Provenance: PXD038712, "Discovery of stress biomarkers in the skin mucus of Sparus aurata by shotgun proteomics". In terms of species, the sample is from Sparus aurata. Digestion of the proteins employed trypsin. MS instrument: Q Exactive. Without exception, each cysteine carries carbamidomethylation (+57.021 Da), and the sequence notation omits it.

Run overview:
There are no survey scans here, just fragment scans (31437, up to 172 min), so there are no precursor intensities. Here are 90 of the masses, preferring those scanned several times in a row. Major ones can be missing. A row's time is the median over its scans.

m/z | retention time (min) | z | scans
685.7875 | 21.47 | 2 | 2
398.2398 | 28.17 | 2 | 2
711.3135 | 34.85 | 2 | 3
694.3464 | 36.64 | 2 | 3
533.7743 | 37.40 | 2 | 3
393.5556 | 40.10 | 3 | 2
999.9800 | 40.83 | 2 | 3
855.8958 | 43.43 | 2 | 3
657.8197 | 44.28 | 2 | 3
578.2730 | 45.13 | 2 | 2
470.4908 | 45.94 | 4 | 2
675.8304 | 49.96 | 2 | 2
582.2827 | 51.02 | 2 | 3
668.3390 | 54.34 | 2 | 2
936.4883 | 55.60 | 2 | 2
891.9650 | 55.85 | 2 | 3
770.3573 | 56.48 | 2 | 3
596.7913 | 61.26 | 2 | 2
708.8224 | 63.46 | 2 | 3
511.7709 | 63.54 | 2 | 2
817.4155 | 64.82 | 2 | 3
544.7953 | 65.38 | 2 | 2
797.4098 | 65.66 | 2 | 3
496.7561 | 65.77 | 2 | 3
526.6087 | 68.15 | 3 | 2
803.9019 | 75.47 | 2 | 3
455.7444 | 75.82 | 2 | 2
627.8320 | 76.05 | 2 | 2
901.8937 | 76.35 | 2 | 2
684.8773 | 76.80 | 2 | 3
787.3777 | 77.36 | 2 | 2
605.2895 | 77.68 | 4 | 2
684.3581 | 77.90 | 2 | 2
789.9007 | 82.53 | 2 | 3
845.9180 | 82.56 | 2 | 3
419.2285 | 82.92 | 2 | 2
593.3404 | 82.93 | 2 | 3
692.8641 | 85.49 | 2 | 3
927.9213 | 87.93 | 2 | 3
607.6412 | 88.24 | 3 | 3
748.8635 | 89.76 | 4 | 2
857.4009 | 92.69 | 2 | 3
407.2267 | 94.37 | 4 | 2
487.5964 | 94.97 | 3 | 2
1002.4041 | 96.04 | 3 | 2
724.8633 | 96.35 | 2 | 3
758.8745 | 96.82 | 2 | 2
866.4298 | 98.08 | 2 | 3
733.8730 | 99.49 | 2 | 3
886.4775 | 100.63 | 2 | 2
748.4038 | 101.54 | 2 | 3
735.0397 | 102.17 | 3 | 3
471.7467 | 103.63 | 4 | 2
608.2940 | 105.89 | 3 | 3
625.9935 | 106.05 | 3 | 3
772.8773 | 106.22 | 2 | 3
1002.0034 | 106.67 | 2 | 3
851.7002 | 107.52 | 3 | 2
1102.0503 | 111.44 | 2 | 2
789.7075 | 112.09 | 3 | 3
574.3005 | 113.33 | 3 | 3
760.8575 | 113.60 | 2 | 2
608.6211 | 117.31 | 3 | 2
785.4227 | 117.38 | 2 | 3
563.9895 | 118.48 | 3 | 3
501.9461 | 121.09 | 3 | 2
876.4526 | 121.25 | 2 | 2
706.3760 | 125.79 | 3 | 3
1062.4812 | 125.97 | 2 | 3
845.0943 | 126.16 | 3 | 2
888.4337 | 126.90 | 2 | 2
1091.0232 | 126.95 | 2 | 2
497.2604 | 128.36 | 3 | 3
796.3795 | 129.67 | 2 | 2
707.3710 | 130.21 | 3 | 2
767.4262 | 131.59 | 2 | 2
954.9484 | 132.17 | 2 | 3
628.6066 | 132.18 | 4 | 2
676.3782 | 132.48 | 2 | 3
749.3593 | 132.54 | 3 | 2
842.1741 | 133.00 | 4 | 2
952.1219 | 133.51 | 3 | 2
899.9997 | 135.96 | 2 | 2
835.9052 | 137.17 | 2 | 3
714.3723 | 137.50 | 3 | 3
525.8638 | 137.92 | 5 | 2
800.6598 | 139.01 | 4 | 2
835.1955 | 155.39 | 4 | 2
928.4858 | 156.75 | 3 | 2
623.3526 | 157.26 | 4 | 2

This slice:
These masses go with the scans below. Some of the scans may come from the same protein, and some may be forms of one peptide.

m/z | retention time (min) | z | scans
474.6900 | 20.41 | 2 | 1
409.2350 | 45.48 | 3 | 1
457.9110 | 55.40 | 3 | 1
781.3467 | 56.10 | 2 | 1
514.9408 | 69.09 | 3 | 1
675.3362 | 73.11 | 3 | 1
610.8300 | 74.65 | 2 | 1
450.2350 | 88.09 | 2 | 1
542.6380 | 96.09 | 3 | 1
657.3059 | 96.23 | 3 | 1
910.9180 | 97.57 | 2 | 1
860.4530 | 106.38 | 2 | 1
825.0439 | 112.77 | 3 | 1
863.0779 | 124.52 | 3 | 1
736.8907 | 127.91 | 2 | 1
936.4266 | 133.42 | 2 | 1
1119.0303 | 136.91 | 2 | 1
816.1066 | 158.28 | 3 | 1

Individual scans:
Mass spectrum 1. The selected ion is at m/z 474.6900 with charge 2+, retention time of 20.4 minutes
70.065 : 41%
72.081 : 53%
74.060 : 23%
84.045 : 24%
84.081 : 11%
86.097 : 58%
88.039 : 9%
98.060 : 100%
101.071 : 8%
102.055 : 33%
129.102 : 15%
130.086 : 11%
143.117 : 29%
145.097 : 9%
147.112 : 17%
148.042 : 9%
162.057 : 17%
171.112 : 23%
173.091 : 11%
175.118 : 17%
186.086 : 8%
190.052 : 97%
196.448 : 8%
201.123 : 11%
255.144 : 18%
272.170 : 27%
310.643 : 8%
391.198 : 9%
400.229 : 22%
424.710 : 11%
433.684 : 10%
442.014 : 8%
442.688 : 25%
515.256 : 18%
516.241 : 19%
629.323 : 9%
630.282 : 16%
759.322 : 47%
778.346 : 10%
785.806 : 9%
Peptide: (+42.01)-M(+15.99)EDDQPR (confidence 99%)
Protein: Cytotoxic granule associated RNA binding protein TIA1 (tia1, A0A671XQA6)
Explained peaks: {"70.065": "immonium P", "84.045": "immonium E-18", "88.039": "immonium D", "101.071": "immonium Q", "102.055": "immonium E", "162.057": "a1", "175.118": "y1", "190.052": "b1", "255.144": "y2-17", "272.170": "y2", "400.229": "y3", "442.688": "precursor-64(2+)", "515.256": "y4", "630.282": "y5", "759.322": "y6"}

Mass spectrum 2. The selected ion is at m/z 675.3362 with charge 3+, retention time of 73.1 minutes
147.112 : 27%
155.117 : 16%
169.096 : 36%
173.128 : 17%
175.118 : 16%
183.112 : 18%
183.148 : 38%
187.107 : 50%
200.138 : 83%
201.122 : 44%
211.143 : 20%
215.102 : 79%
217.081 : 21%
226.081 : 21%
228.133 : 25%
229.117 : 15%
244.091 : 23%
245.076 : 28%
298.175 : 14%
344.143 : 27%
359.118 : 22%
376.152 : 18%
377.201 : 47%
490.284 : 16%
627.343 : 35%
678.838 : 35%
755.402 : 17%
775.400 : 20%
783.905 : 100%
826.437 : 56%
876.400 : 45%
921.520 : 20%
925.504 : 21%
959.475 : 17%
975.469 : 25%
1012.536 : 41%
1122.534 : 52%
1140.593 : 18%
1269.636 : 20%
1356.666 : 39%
Peptide: VDENPLSEQSVAQHITEK (confidence 99%)
Protein: Coatomer subunit zeta (COPZ2, A0A671U233)
Explained peaks: {"147.112": "y1", "173.128": "int LS-28", "183.112": "int LS-18", "183.148": "int PL-28", "187.107": "a2", "201.122": "int LS", "211.143": "int PL", "215.102": "b2", "217.081": "int SE", "226.081": "int EN-18", "244.091": "int EN", "245.076": "int DE", "298.175": "int PLS", "344.143": "b3", "359.118": "int DEN", "377.201": "y3", "490.284": "y4", "627.343": "y5", "678.838": "y12(2+)", "755.402": "y6", "783.905": "y14(2+)", "826.437": "y7", "925.504": "y8", "1012.536": "y9", "1140.593": "y10", "1269.636": "y11", "1356.666": "y12"}

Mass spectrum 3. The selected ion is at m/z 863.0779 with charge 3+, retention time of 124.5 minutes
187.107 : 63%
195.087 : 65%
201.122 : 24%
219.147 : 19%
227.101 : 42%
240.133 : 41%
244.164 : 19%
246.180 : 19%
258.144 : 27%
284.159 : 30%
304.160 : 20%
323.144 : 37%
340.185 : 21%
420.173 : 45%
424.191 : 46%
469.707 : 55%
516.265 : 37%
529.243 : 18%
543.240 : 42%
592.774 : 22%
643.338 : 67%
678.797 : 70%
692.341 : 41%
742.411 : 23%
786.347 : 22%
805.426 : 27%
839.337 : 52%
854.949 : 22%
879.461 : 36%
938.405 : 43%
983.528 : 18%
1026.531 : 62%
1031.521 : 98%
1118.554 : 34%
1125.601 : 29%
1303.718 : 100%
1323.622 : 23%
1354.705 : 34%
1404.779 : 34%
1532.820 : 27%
Peptide: DTSNHFHVFVGDLSPEITTEDVK (confidence 90%)
Protein: Cytotoxic granule associated RNA binding protein TIA1 (tia1, A0A671XQA6)
Explained peaks: {"246.180": "y2", "340.185": "int PEI", "420.173": "b7(2+)", "469.707": "b8(2+)", "516.265": "y9(2+)", "543.240": "b9(2+)", "592.774": "b10(2+)", "678.797": "b12(2+)", "692.341": "y6", "805.426": "y7", "839.337": "b7", "938.405": "b8", "1031.521": "y9", "1118.554": "y10"}

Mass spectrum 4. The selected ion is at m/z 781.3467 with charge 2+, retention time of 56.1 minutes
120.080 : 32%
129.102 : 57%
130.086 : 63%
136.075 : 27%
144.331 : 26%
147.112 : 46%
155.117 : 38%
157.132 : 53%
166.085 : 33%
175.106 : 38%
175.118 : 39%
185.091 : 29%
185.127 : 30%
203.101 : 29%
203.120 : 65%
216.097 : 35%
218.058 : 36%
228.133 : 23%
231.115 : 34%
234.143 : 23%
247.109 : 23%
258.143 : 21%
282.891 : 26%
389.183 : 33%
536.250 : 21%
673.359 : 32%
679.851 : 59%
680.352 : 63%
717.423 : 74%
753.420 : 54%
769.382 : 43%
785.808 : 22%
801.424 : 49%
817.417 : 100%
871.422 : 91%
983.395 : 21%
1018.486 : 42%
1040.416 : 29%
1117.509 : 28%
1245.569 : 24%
Peptide: GCVQDVDDGLAGAER (confidence 90%)
Protein: a variant or close relative of acetyl-CoA carboxylase (ACACA, A0A671USZ3)
Explained peaks: {"175.118": "y1", "218.058": "b2", "673.359": "y7", "1117.509": "y11", "1245.569": "y12"}

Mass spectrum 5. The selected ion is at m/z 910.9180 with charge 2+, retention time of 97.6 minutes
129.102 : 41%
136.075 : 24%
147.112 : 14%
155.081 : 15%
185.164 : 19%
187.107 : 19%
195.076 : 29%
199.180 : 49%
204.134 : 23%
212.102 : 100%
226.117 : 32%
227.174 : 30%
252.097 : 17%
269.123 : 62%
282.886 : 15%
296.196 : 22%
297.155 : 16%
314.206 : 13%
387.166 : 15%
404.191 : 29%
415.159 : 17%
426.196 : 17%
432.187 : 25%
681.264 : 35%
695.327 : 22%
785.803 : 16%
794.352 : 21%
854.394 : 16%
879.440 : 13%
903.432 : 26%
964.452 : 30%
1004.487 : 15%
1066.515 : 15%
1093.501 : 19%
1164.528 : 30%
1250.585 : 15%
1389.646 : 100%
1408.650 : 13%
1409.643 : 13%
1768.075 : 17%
Peptide: NPGYPQAEGLLGECMGK (confidence 99%)
Protein: Endophilin-A2 (SH3GL1, A0A671USM1)
Explained peaks: {"129.102": "y1-18", "136.075": "immonium Y", "147.112": "y1", "155.081": "int PG", "187.107": "y2-17", "195.076": "b2-17", "199.180": "int LL-28", "204.134": "y2", "212.102": "b2", "226.117": "int PQ", "227.174": "int LL", "252.097": "b3-17", "269.123": "b3", "297.155": "int PQA", "404.191": "a4", "415.159": "b4-17", "426.196": "int PQAE", "432.187": "b4", "681.264": "y6", "695.327": "y13(2+)", "794.352": "y7", "964.452": "y9", "1093.501": "y10", "1164.528": "y11", "1389.646": "y13"}

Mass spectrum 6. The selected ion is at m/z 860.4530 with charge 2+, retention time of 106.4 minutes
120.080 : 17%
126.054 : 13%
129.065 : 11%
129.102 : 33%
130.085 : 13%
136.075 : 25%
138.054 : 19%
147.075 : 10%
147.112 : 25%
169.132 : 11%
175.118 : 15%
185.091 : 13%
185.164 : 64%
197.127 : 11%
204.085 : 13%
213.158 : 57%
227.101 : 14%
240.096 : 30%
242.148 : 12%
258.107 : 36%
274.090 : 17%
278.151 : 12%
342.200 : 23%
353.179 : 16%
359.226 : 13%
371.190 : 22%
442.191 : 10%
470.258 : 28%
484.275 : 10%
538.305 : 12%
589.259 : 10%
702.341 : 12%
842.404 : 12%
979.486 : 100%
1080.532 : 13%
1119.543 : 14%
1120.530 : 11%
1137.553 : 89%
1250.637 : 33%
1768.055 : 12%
Peptide: VIEQLGTPSQEFLMK (confidence 99%)
Protein: Stress-activated protein kinase JNK (MAPK8, A0A671YDI0)
Explained peaks: {"120.080": "immonium F", "129.102": "y1-18", "130.085": "y1-17", "147.112": "y1", "185.091": "int PS", "185.164": "a2", "213.158": "b2", "240.096": "int EQ-18", "242.148": "int QL", "258.107": "int EQ", "278.151": "y2", "342.200": "b3", "353.179": "int IEQ-18", "371.190": "int IEQ", "442.191": "int PSQE", "470.258": "b4", "484.275": "int IEQL", "538.305": "y4", "589.259": "int PSQEF", "702.341": "int PSQEFL", "979.486": "y8", "1080.532": "y9", "1119.543": "y10-18", "1120.530": "y10-17", "1137.553": "y10", "1250.637": "y11"}

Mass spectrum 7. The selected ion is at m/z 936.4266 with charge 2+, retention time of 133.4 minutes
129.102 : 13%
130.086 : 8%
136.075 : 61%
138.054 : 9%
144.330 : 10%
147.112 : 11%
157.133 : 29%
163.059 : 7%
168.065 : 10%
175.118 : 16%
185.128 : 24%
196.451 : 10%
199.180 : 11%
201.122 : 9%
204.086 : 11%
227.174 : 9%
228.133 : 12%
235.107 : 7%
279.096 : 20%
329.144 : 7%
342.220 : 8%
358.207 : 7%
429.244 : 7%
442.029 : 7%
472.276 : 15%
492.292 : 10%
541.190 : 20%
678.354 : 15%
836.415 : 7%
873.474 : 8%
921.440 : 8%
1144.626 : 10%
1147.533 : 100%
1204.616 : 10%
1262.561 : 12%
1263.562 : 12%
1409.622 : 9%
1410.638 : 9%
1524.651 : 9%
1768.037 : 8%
Peptide: ALYDFDPENEGELGFR (confidence 99%)
Protein: Endophilin-A2 (SH3GL1, A0A671USM1)
Explained peaks: {"136.075": "immonium Y", "157.133": "a2", "175.118": "y1", "185.128": "b2", "279.096": "int YD", "492.292": "y4", "541.190": "int YDFD", "678.354": "y6", "921.440": "y8", "1147.533": "y10", "1262.561": "y11", "1263.562": "y11 iso1", "1409.622": "y12", "1524.651": "y13"}

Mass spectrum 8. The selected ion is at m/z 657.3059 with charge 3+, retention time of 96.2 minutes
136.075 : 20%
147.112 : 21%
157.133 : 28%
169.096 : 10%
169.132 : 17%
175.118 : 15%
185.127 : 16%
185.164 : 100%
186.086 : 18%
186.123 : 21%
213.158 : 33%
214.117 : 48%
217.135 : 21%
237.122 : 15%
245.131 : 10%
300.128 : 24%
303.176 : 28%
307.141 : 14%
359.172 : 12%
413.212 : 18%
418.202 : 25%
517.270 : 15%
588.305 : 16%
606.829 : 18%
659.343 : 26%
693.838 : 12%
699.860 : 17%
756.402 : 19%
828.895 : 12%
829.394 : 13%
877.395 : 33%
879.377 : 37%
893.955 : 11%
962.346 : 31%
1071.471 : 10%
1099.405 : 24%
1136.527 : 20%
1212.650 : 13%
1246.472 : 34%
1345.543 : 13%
Peptide: LVANNLVFHSTCFCCK (confidence 90%)
Protein: LIM domain containing 2 (limd2, A0A671YDK1)
Explained peaks: {"147.112": "y1", "185.164": "a2", "213.158": "b2", "300.128": "int ANN", "307.141": "y2", "413.212": "int ANNL", "879.377": "y14(2+)", "962.346": "y7", "1099.405": "y8", "1246.472": "y9", "1345.543": "y10"}

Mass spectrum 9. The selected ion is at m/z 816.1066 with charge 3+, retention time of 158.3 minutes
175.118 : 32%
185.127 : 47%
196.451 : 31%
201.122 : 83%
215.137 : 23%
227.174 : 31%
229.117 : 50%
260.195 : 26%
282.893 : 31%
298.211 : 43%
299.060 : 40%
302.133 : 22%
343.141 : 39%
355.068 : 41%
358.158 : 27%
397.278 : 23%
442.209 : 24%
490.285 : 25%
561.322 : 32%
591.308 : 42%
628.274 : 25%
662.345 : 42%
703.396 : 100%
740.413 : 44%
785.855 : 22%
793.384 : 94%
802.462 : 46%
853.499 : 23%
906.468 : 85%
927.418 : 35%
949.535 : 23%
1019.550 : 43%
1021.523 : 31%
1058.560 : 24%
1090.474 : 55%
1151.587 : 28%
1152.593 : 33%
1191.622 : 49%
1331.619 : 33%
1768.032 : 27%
Peptide: IAIIVDDIIDDVDSFVAAAETLK (confidence 98%)
Protein: Phosphoribosyl pyrophosphate synthase-associated protein 2 (PRPSAP2, A0A671XN77)
Explained peaks: {"185.127": "b2", "260.195": "y2", "298.211": "b3", "302.133": "int VDS", "397.278": "int AIIV", "490.285": "y4", "561.322": "y5", "703.396": "y7", "740.413": "b7", "802.462": "y8", "853.499": "b8", "949.535": "y9", "1151.587": "y11", "1152.593": "y11 iso1"}

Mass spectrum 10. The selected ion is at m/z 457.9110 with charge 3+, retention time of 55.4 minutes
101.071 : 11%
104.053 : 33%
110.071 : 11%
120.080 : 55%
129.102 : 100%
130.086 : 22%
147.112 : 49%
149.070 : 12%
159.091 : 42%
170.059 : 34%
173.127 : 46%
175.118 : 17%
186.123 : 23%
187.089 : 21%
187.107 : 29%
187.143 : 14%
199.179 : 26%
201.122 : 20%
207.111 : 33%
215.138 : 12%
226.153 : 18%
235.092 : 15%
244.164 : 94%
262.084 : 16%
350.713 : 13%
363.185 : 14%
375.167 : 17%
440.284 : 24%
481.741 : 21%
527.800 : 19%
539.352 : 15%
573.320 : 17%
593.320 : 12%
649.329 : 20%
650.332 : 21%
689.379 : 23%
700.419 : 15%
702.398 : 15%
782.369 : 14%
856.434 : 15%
Peptide: WMIAGRPSQTPK (confidence 90%)
Protein: acetyl-CoA carboxylase (ACACA, A0A671USZ3)
Explained peaks: {"101.071": "immonium Q", "104.053": "immonium M", "129.102": "y1-18", "130.086": "y1-17", "147.112": "y1", "159.091": "immonium W", "226.153": "y2-18", "244.164": "y2", "527.800": "y10(2+)", "593.320": "y11(2+)"}

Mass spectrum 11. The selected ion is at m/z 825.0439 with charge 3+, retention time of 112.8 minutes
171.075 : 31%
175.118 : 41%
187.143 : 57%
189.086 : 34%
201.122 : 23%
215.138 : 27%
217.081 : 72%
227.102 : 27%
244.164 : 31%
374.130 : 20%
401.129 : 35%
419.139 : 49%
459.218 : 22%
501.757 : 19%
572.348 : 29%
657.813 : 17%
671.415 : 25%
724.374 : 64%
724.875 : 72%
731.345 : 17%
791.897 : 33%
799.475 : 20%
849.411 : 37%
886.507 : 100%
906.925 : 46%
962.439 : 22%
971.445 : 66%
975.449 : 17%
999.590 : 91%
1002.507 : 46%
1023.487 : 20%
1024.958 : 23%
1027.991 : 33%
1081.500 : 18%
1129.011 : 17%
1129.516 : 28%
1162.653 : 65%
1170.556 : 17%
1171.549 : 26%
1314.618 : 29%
Peptide: TDSDIEDDGLAANFREFTQSNK (confidence 90%)
Protein: acetyl-CoA carboxylase (ACACA, A0A671USZ3)
Explained peaks: {"189.086": "a2", "217.081": "b2", "401.129": "b4-18", "419.139": "b4", "459.218": "y4-17", "791.897": "y14(2+)", "849.411": "y15(2+)", "906.925": "y16(2+)", "962.439": "y17-18(2+)", "971.445": "y17(2+)", "1027.991": "y18(2+)", "1129.011": "y20(2+)", "1129.516": "y20(2+) iso1"}

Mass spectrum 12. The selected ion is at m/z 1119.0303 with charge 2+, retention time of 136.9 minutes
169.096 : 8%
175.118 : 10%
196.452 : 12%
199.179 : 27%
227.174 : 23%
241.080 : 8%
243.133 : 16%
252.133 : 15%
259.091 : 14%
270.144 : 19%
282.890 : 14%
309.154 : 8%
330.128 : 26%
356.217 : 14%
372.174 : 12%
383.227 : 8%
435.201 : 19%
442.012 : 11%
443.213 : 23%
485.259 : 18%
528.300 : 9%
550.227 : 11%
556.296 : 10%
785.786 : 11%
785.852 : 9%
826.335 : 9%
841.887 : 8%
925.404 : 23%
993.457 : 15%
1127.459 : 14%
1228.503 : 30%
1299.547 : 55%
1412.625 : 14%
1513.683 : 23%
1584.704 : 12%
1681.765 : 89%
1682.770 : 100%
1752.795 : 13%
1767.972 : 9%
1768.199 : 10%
Peptide: IIEEAPATIATSDVFEDMER (confidence 99%)
Protein: acetyl-CoA carboxylase (ACACA, A0A671USZ3)
Explained peaks: {"169.096": "int AP", "175.118": "y1", "199.179": "a2", "227.174": "b2", "241.080": "int EE-18", "243.133": "int IE", "252.133": "int PAT-18", "259.091": "int EE", "270.144": "int PAT", "330.128": "int EEA", "356.217": "b3", "372.174": "int IEE", "383.227": "int PATI", "435.201": "y3", "443.213": "int IEEA", "485.259": "b4", "528.300": "a5", "550.227": "y4", "556.296": "b5", "826.335": "y6", "925.404": "y7", "1127.459": "y9", "1228.503": "y10", "1299.547": "y11", "1412.625": "y12", "1513.683": "y13", "1584.704": "y14", "1681.765": "y15", "1682.770": "y15 iso1", "1752.795": "y16"}

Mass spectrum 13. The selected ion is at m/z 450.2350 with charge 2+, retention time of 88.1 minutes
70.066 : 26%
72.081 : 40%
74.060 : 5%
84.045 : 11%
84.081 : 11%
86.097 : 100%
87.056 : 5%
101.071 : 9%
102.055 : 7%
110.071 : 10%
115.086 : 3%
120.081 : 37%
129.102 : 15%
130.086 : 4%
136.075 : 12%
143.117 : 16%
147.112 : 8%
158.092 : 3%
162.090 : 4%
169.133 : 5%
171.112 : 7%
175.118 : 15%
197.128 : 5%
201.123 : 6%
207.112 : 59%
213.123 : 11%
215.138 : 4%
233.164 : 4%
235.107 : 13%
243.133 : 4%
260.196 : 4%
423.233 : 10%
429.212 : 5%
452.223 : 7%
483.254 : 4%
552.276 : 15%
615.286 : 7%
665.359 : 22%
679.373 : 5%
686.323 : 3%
Peptide: SFLEFTR (confidence 95%)
Protein: acetyl-CoA carboxylase (ACACA, A0A671USZ3)
Explained peaks: {"74.060": "immonium T", "84.045": "immonium E-18", "86.097": "immonium L/I", "102.055": "immonium E", "120.081": "immonium F", "158.092": "y1-17", "175.118": "y1", "207.112": "a2", "215.138": "int LE-28", "235.107": "b2", "243.133": "int LE", "423.233": "y3", "552.276": "y4", "665.359": "y5"}

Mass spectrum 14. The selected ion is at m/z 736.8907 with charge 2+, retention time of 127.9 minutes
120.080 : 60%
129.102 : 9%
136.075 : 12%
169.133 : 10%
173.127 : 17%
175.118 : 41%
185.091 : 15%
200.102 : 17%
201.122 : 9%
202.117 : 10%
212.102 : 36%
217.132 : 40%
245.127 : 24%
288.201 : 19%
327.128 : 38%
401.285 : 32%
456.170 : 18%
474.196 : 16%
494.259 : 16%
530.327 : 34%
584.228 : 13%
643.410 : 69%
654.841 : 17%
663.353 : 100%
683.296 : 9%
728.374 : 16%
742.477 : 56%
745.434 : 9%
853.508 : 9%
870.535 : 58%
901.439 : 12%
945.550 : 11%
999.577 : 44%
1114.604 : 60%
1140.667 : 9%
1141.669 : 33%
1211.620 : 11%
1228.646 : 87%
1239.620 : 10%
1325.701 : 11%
Peptide: FPNLSQFKAHQR (confidence 35%); else SITGVLPYFPYSK picked at isotope +1 (confidence 30%)
Explained peaks, taking the likeliest candidate: {"120.080": "immonium F", "173.127": "int LS-28", "175.118": "y1", "201.122": "int LS", "212.102": "int PN", "217.132": "a2", "245.127": "b2", "654.841": "y11-17(2+)", "663.353": "y11(2+)", "728.374": "precursor-17(2+)", "1114.604": "y9", "1211.620": "y10-17", "1228.646": "y10", "1325.701": "y11"}

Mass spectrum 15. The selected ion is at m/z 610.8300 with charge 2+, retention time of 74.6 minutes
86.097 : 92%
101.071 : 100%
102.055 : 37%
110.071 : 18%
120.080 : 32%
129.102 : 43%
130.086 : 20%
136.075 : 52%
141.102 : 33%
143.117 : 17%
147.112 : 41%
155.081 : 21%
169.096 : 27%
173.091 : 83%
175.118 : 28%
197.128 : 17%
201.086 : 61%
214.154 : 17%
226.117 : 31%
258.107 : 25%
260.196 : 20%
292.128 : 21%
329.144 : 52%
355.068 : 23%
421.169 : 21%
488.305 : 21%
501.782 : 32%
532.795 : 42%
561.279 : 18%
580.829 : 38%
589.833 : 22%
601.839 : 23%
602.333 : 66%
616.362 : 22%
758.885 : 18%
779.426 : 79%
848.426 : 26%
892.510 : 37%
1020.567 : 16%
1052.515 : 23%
Peptide: AEQIYQEVLK (confidence 99%)
Protein: Interferon-induced protein with tetratricopeptide repeats 1-like (LOC115590993, A0A671URK2)
Explained peaks: {"86.097": "immonium L/I", "101.071": "immonium Q", "102.055": "immonium E", "129.102": "y1-18", "130.086": "y1-17", "136.075": "immonium Y", "147.112": "y1", "173.091": "a2", "201.086": "b2", "258.107": "int EQ", "260.196": "y2", "292.128": "int YQ", "329.144": "b3", "421.169": "int YQE", "488.305": "y4", "501.782": "y8-18(2+)", "616.362": "y5", "779.426": "y6", "892.510": "y7", "1020.567": "y8"}

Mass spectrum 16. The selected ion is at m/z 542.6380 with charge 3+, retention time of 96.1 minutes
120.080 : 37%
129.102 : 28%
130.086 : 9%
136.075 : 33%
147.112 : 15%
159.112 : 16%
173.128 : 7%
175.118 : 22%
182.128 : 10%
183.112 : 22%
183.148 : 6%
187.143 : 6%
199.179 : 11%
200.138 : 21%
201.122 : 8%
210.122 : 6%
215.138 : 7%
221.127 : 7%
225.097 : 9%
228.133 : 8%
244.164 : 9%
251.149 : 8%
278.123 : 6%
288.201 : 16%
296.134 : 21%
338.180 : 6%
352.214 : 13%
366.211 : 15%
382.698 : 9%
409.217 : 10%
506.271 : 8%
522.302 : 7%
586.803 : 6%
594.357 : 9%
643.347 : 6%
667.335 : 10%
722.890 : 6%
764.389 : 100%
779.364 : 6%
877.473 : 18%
Peptide: QVLIASHLPSYELR (confidence 99%)
Protein: acetyl-CoA carboxylase (ACACA, A0A671USZ3)
Explained peaks: {"136.075": "immonium Y", "175.118": "y1", "200.138": "a2", "210.122": "b2-18", "225.097": "int SH", "228.133": "b2", "251.149": "int HL", "278.123": "int ASH-18", "288.201": "y2", "296.134": "int ASH", "338.180": "int SHL", "366.211": "b7-18(2+)", "382.698": "y6(2+)", "409.217": "int IASH", "586.803": "y10(2+)", "594.357": "b6-18", "643.347": "y11(2+)", "667.335": "y5", "764.389": "y6", "877.473": "y7"}

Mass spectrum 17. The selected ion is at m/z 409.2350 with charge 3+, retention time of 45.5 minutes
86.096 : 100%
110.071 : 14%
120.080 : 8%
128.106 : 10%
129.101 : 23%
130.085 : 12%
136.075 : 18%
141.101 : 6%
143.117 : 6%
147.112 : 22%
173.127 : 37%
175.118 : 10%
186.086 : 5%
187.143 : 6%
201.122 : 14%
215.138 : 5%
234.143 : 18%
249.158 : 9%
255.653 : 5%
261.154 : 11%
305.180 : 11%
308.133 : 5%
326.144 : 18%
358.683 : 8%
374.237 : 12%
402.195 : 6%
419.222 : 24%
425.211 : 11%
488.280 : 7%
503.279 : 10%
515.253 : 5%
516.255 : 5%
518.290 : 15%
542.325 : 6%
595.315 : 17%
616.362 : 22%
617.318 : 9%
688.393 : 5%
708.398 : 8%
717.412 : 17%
Peptide: TSHVIGLVNASK (confidence 99%)
Protein: Interferon-induced protein with tetratricopeptide repeats 1-like (LOC115590993, A0A671URK2)
Explained peaks: {"86.096": "immonium L/I", "110.071": "immonium H", "129.101": "y1-18", "130.085": "y1-17", "147.112": "y1", "186.086": "int NA", "234.143": "y2", "305.180": "y3", "308.133": "b3-18", "326.144": "b3", "402.195": "y4-17", "419.222": "y4", "425.211": "b4", "518.290": "y5", "595.315": "b6", "688.393": "y7", "708.398": "b7"}

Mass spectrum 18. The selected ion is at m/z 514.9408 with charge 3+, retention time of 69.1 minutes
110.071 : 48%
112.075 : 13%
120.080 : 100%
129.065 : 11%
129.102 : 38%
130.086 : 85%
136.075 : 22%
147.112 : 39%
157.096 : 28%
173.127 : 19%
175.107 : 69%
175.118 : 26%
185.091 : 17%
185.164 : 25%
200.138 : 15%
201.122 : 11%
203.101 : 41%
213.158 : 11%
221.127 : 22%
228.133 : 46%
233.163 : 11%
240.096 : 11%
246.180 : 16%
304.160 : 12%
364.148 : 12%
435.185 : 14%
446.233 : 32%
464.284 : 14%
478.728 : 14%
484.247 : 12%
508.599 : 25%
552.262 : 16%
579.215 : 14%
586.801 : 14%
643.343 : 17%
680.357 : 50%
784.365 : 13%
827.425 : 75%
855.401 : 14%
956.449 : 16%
Peptide: GGLVIFTANSHPSSR (confidence 99%)
Protein: Phosphoribosyl pyrophosphate synthase-associated protein 2 (PRPSAP2, A0A671XN77)
Explained peaks: {"110.071": "immonium H", "120.080": "immonium F", "175.118": "y1", "200.138": "a3", "228.133": "b3", "446.233": "y4", "478.728": "y9(2+)", "552.262": "y10(2+)", "784.365": "y7", "855.401": "y8", "956.449": "y9"}

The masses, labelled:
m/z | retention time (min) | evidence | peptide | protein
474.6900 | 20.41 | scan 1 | (+42.01)-M(+15.99)EDDQPR | tia1
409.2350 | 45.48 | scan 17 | TSHVIGLVNASK | Interferon-induced protein with tetratricopeptide repeats 1-like (A0A671URK2)
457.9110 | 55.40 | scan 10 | WMIAGRPSQTPK | ACACA
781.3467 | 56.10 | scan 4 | GCVQDVDDGLAGAER | a variant or close relative of ACACA
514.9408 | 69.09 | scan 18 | GGLVIFTANSHPSSR | PRPSAP2
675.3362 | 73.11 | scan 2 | VDENPLSEQSVAQHITEK | COPZ2
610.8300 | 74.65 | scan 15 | AEQIYQEVLK | Interferon-induced protein with tetratricopeptide repeats 1-like (A0A671URK2)
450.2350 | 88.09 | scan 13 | SFLEFTR | ACACA
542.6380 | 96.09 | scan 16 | QVLIASHLPSYELR | ACACA
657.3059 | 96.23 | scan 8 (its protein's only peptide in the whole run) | LVANNLVFHSTCFCCK | limd2 (rests on one peptide)
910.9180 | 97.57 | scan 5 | NPGYPQAEGLLGECMGK | SH3GL1
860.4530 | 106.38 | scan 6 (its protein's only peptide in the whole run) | VIEQLGTPSQEFLMK | MAPK8 (rests on one peptide)
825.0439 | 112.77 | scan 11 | TDSDIEDDGLAANFREFTQSNK | ACACA
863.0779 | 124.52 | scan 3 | DTSNHFHVFVGDLSPEITTEDVK | tia1
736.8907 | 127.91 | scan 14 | FPNLSQFKAHQR (only a guess) | -
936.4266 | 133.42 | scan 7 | ALYDFDPENEGELGFR | SH3GL1
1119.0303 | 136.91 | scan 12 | IIEEAPATIATSDVFEDMER | ACACA
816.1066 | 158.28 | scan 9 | IAIIVDDIIDDVDSFVAAAETLK | PRPSAP2

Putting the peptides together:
- Scans 1 and 3: 2 peptides of Cytotoxic granule associated RNA binding protein TIA1 (tia1, A0A671XQA6). These scans cover residues 1-7 and 90-112 of its 386 residues.
- Scans 4, 10, 11, 12, 13 and 16: 6 peptides of acetyl-CoA carboxylase (ACACA, A0A671USZ3) or of its close relatives.
- Scans 5 and 7: 2 peptides of Endophilin-A2 (SH3GL1, A0A671USM1). These scans cover residues 80-96 and 309-324 of its 364 residues.
- Scans 9 and 18: 2 peptides of Phosphoribosyl pyrophosphate synthase-associated protein 2 (PRPSAP2, A0A671XN77). These scans cover residues 20-34 and 266-288 of its 371 residues.
- Scans 15 and 17: 2 peptides of Interferon-induced protein with tetratricopeptide repeats 1-like (LOC115590993, A0A671URK2). These scans cover residues 177-188 and 349-358 of its 436 residues.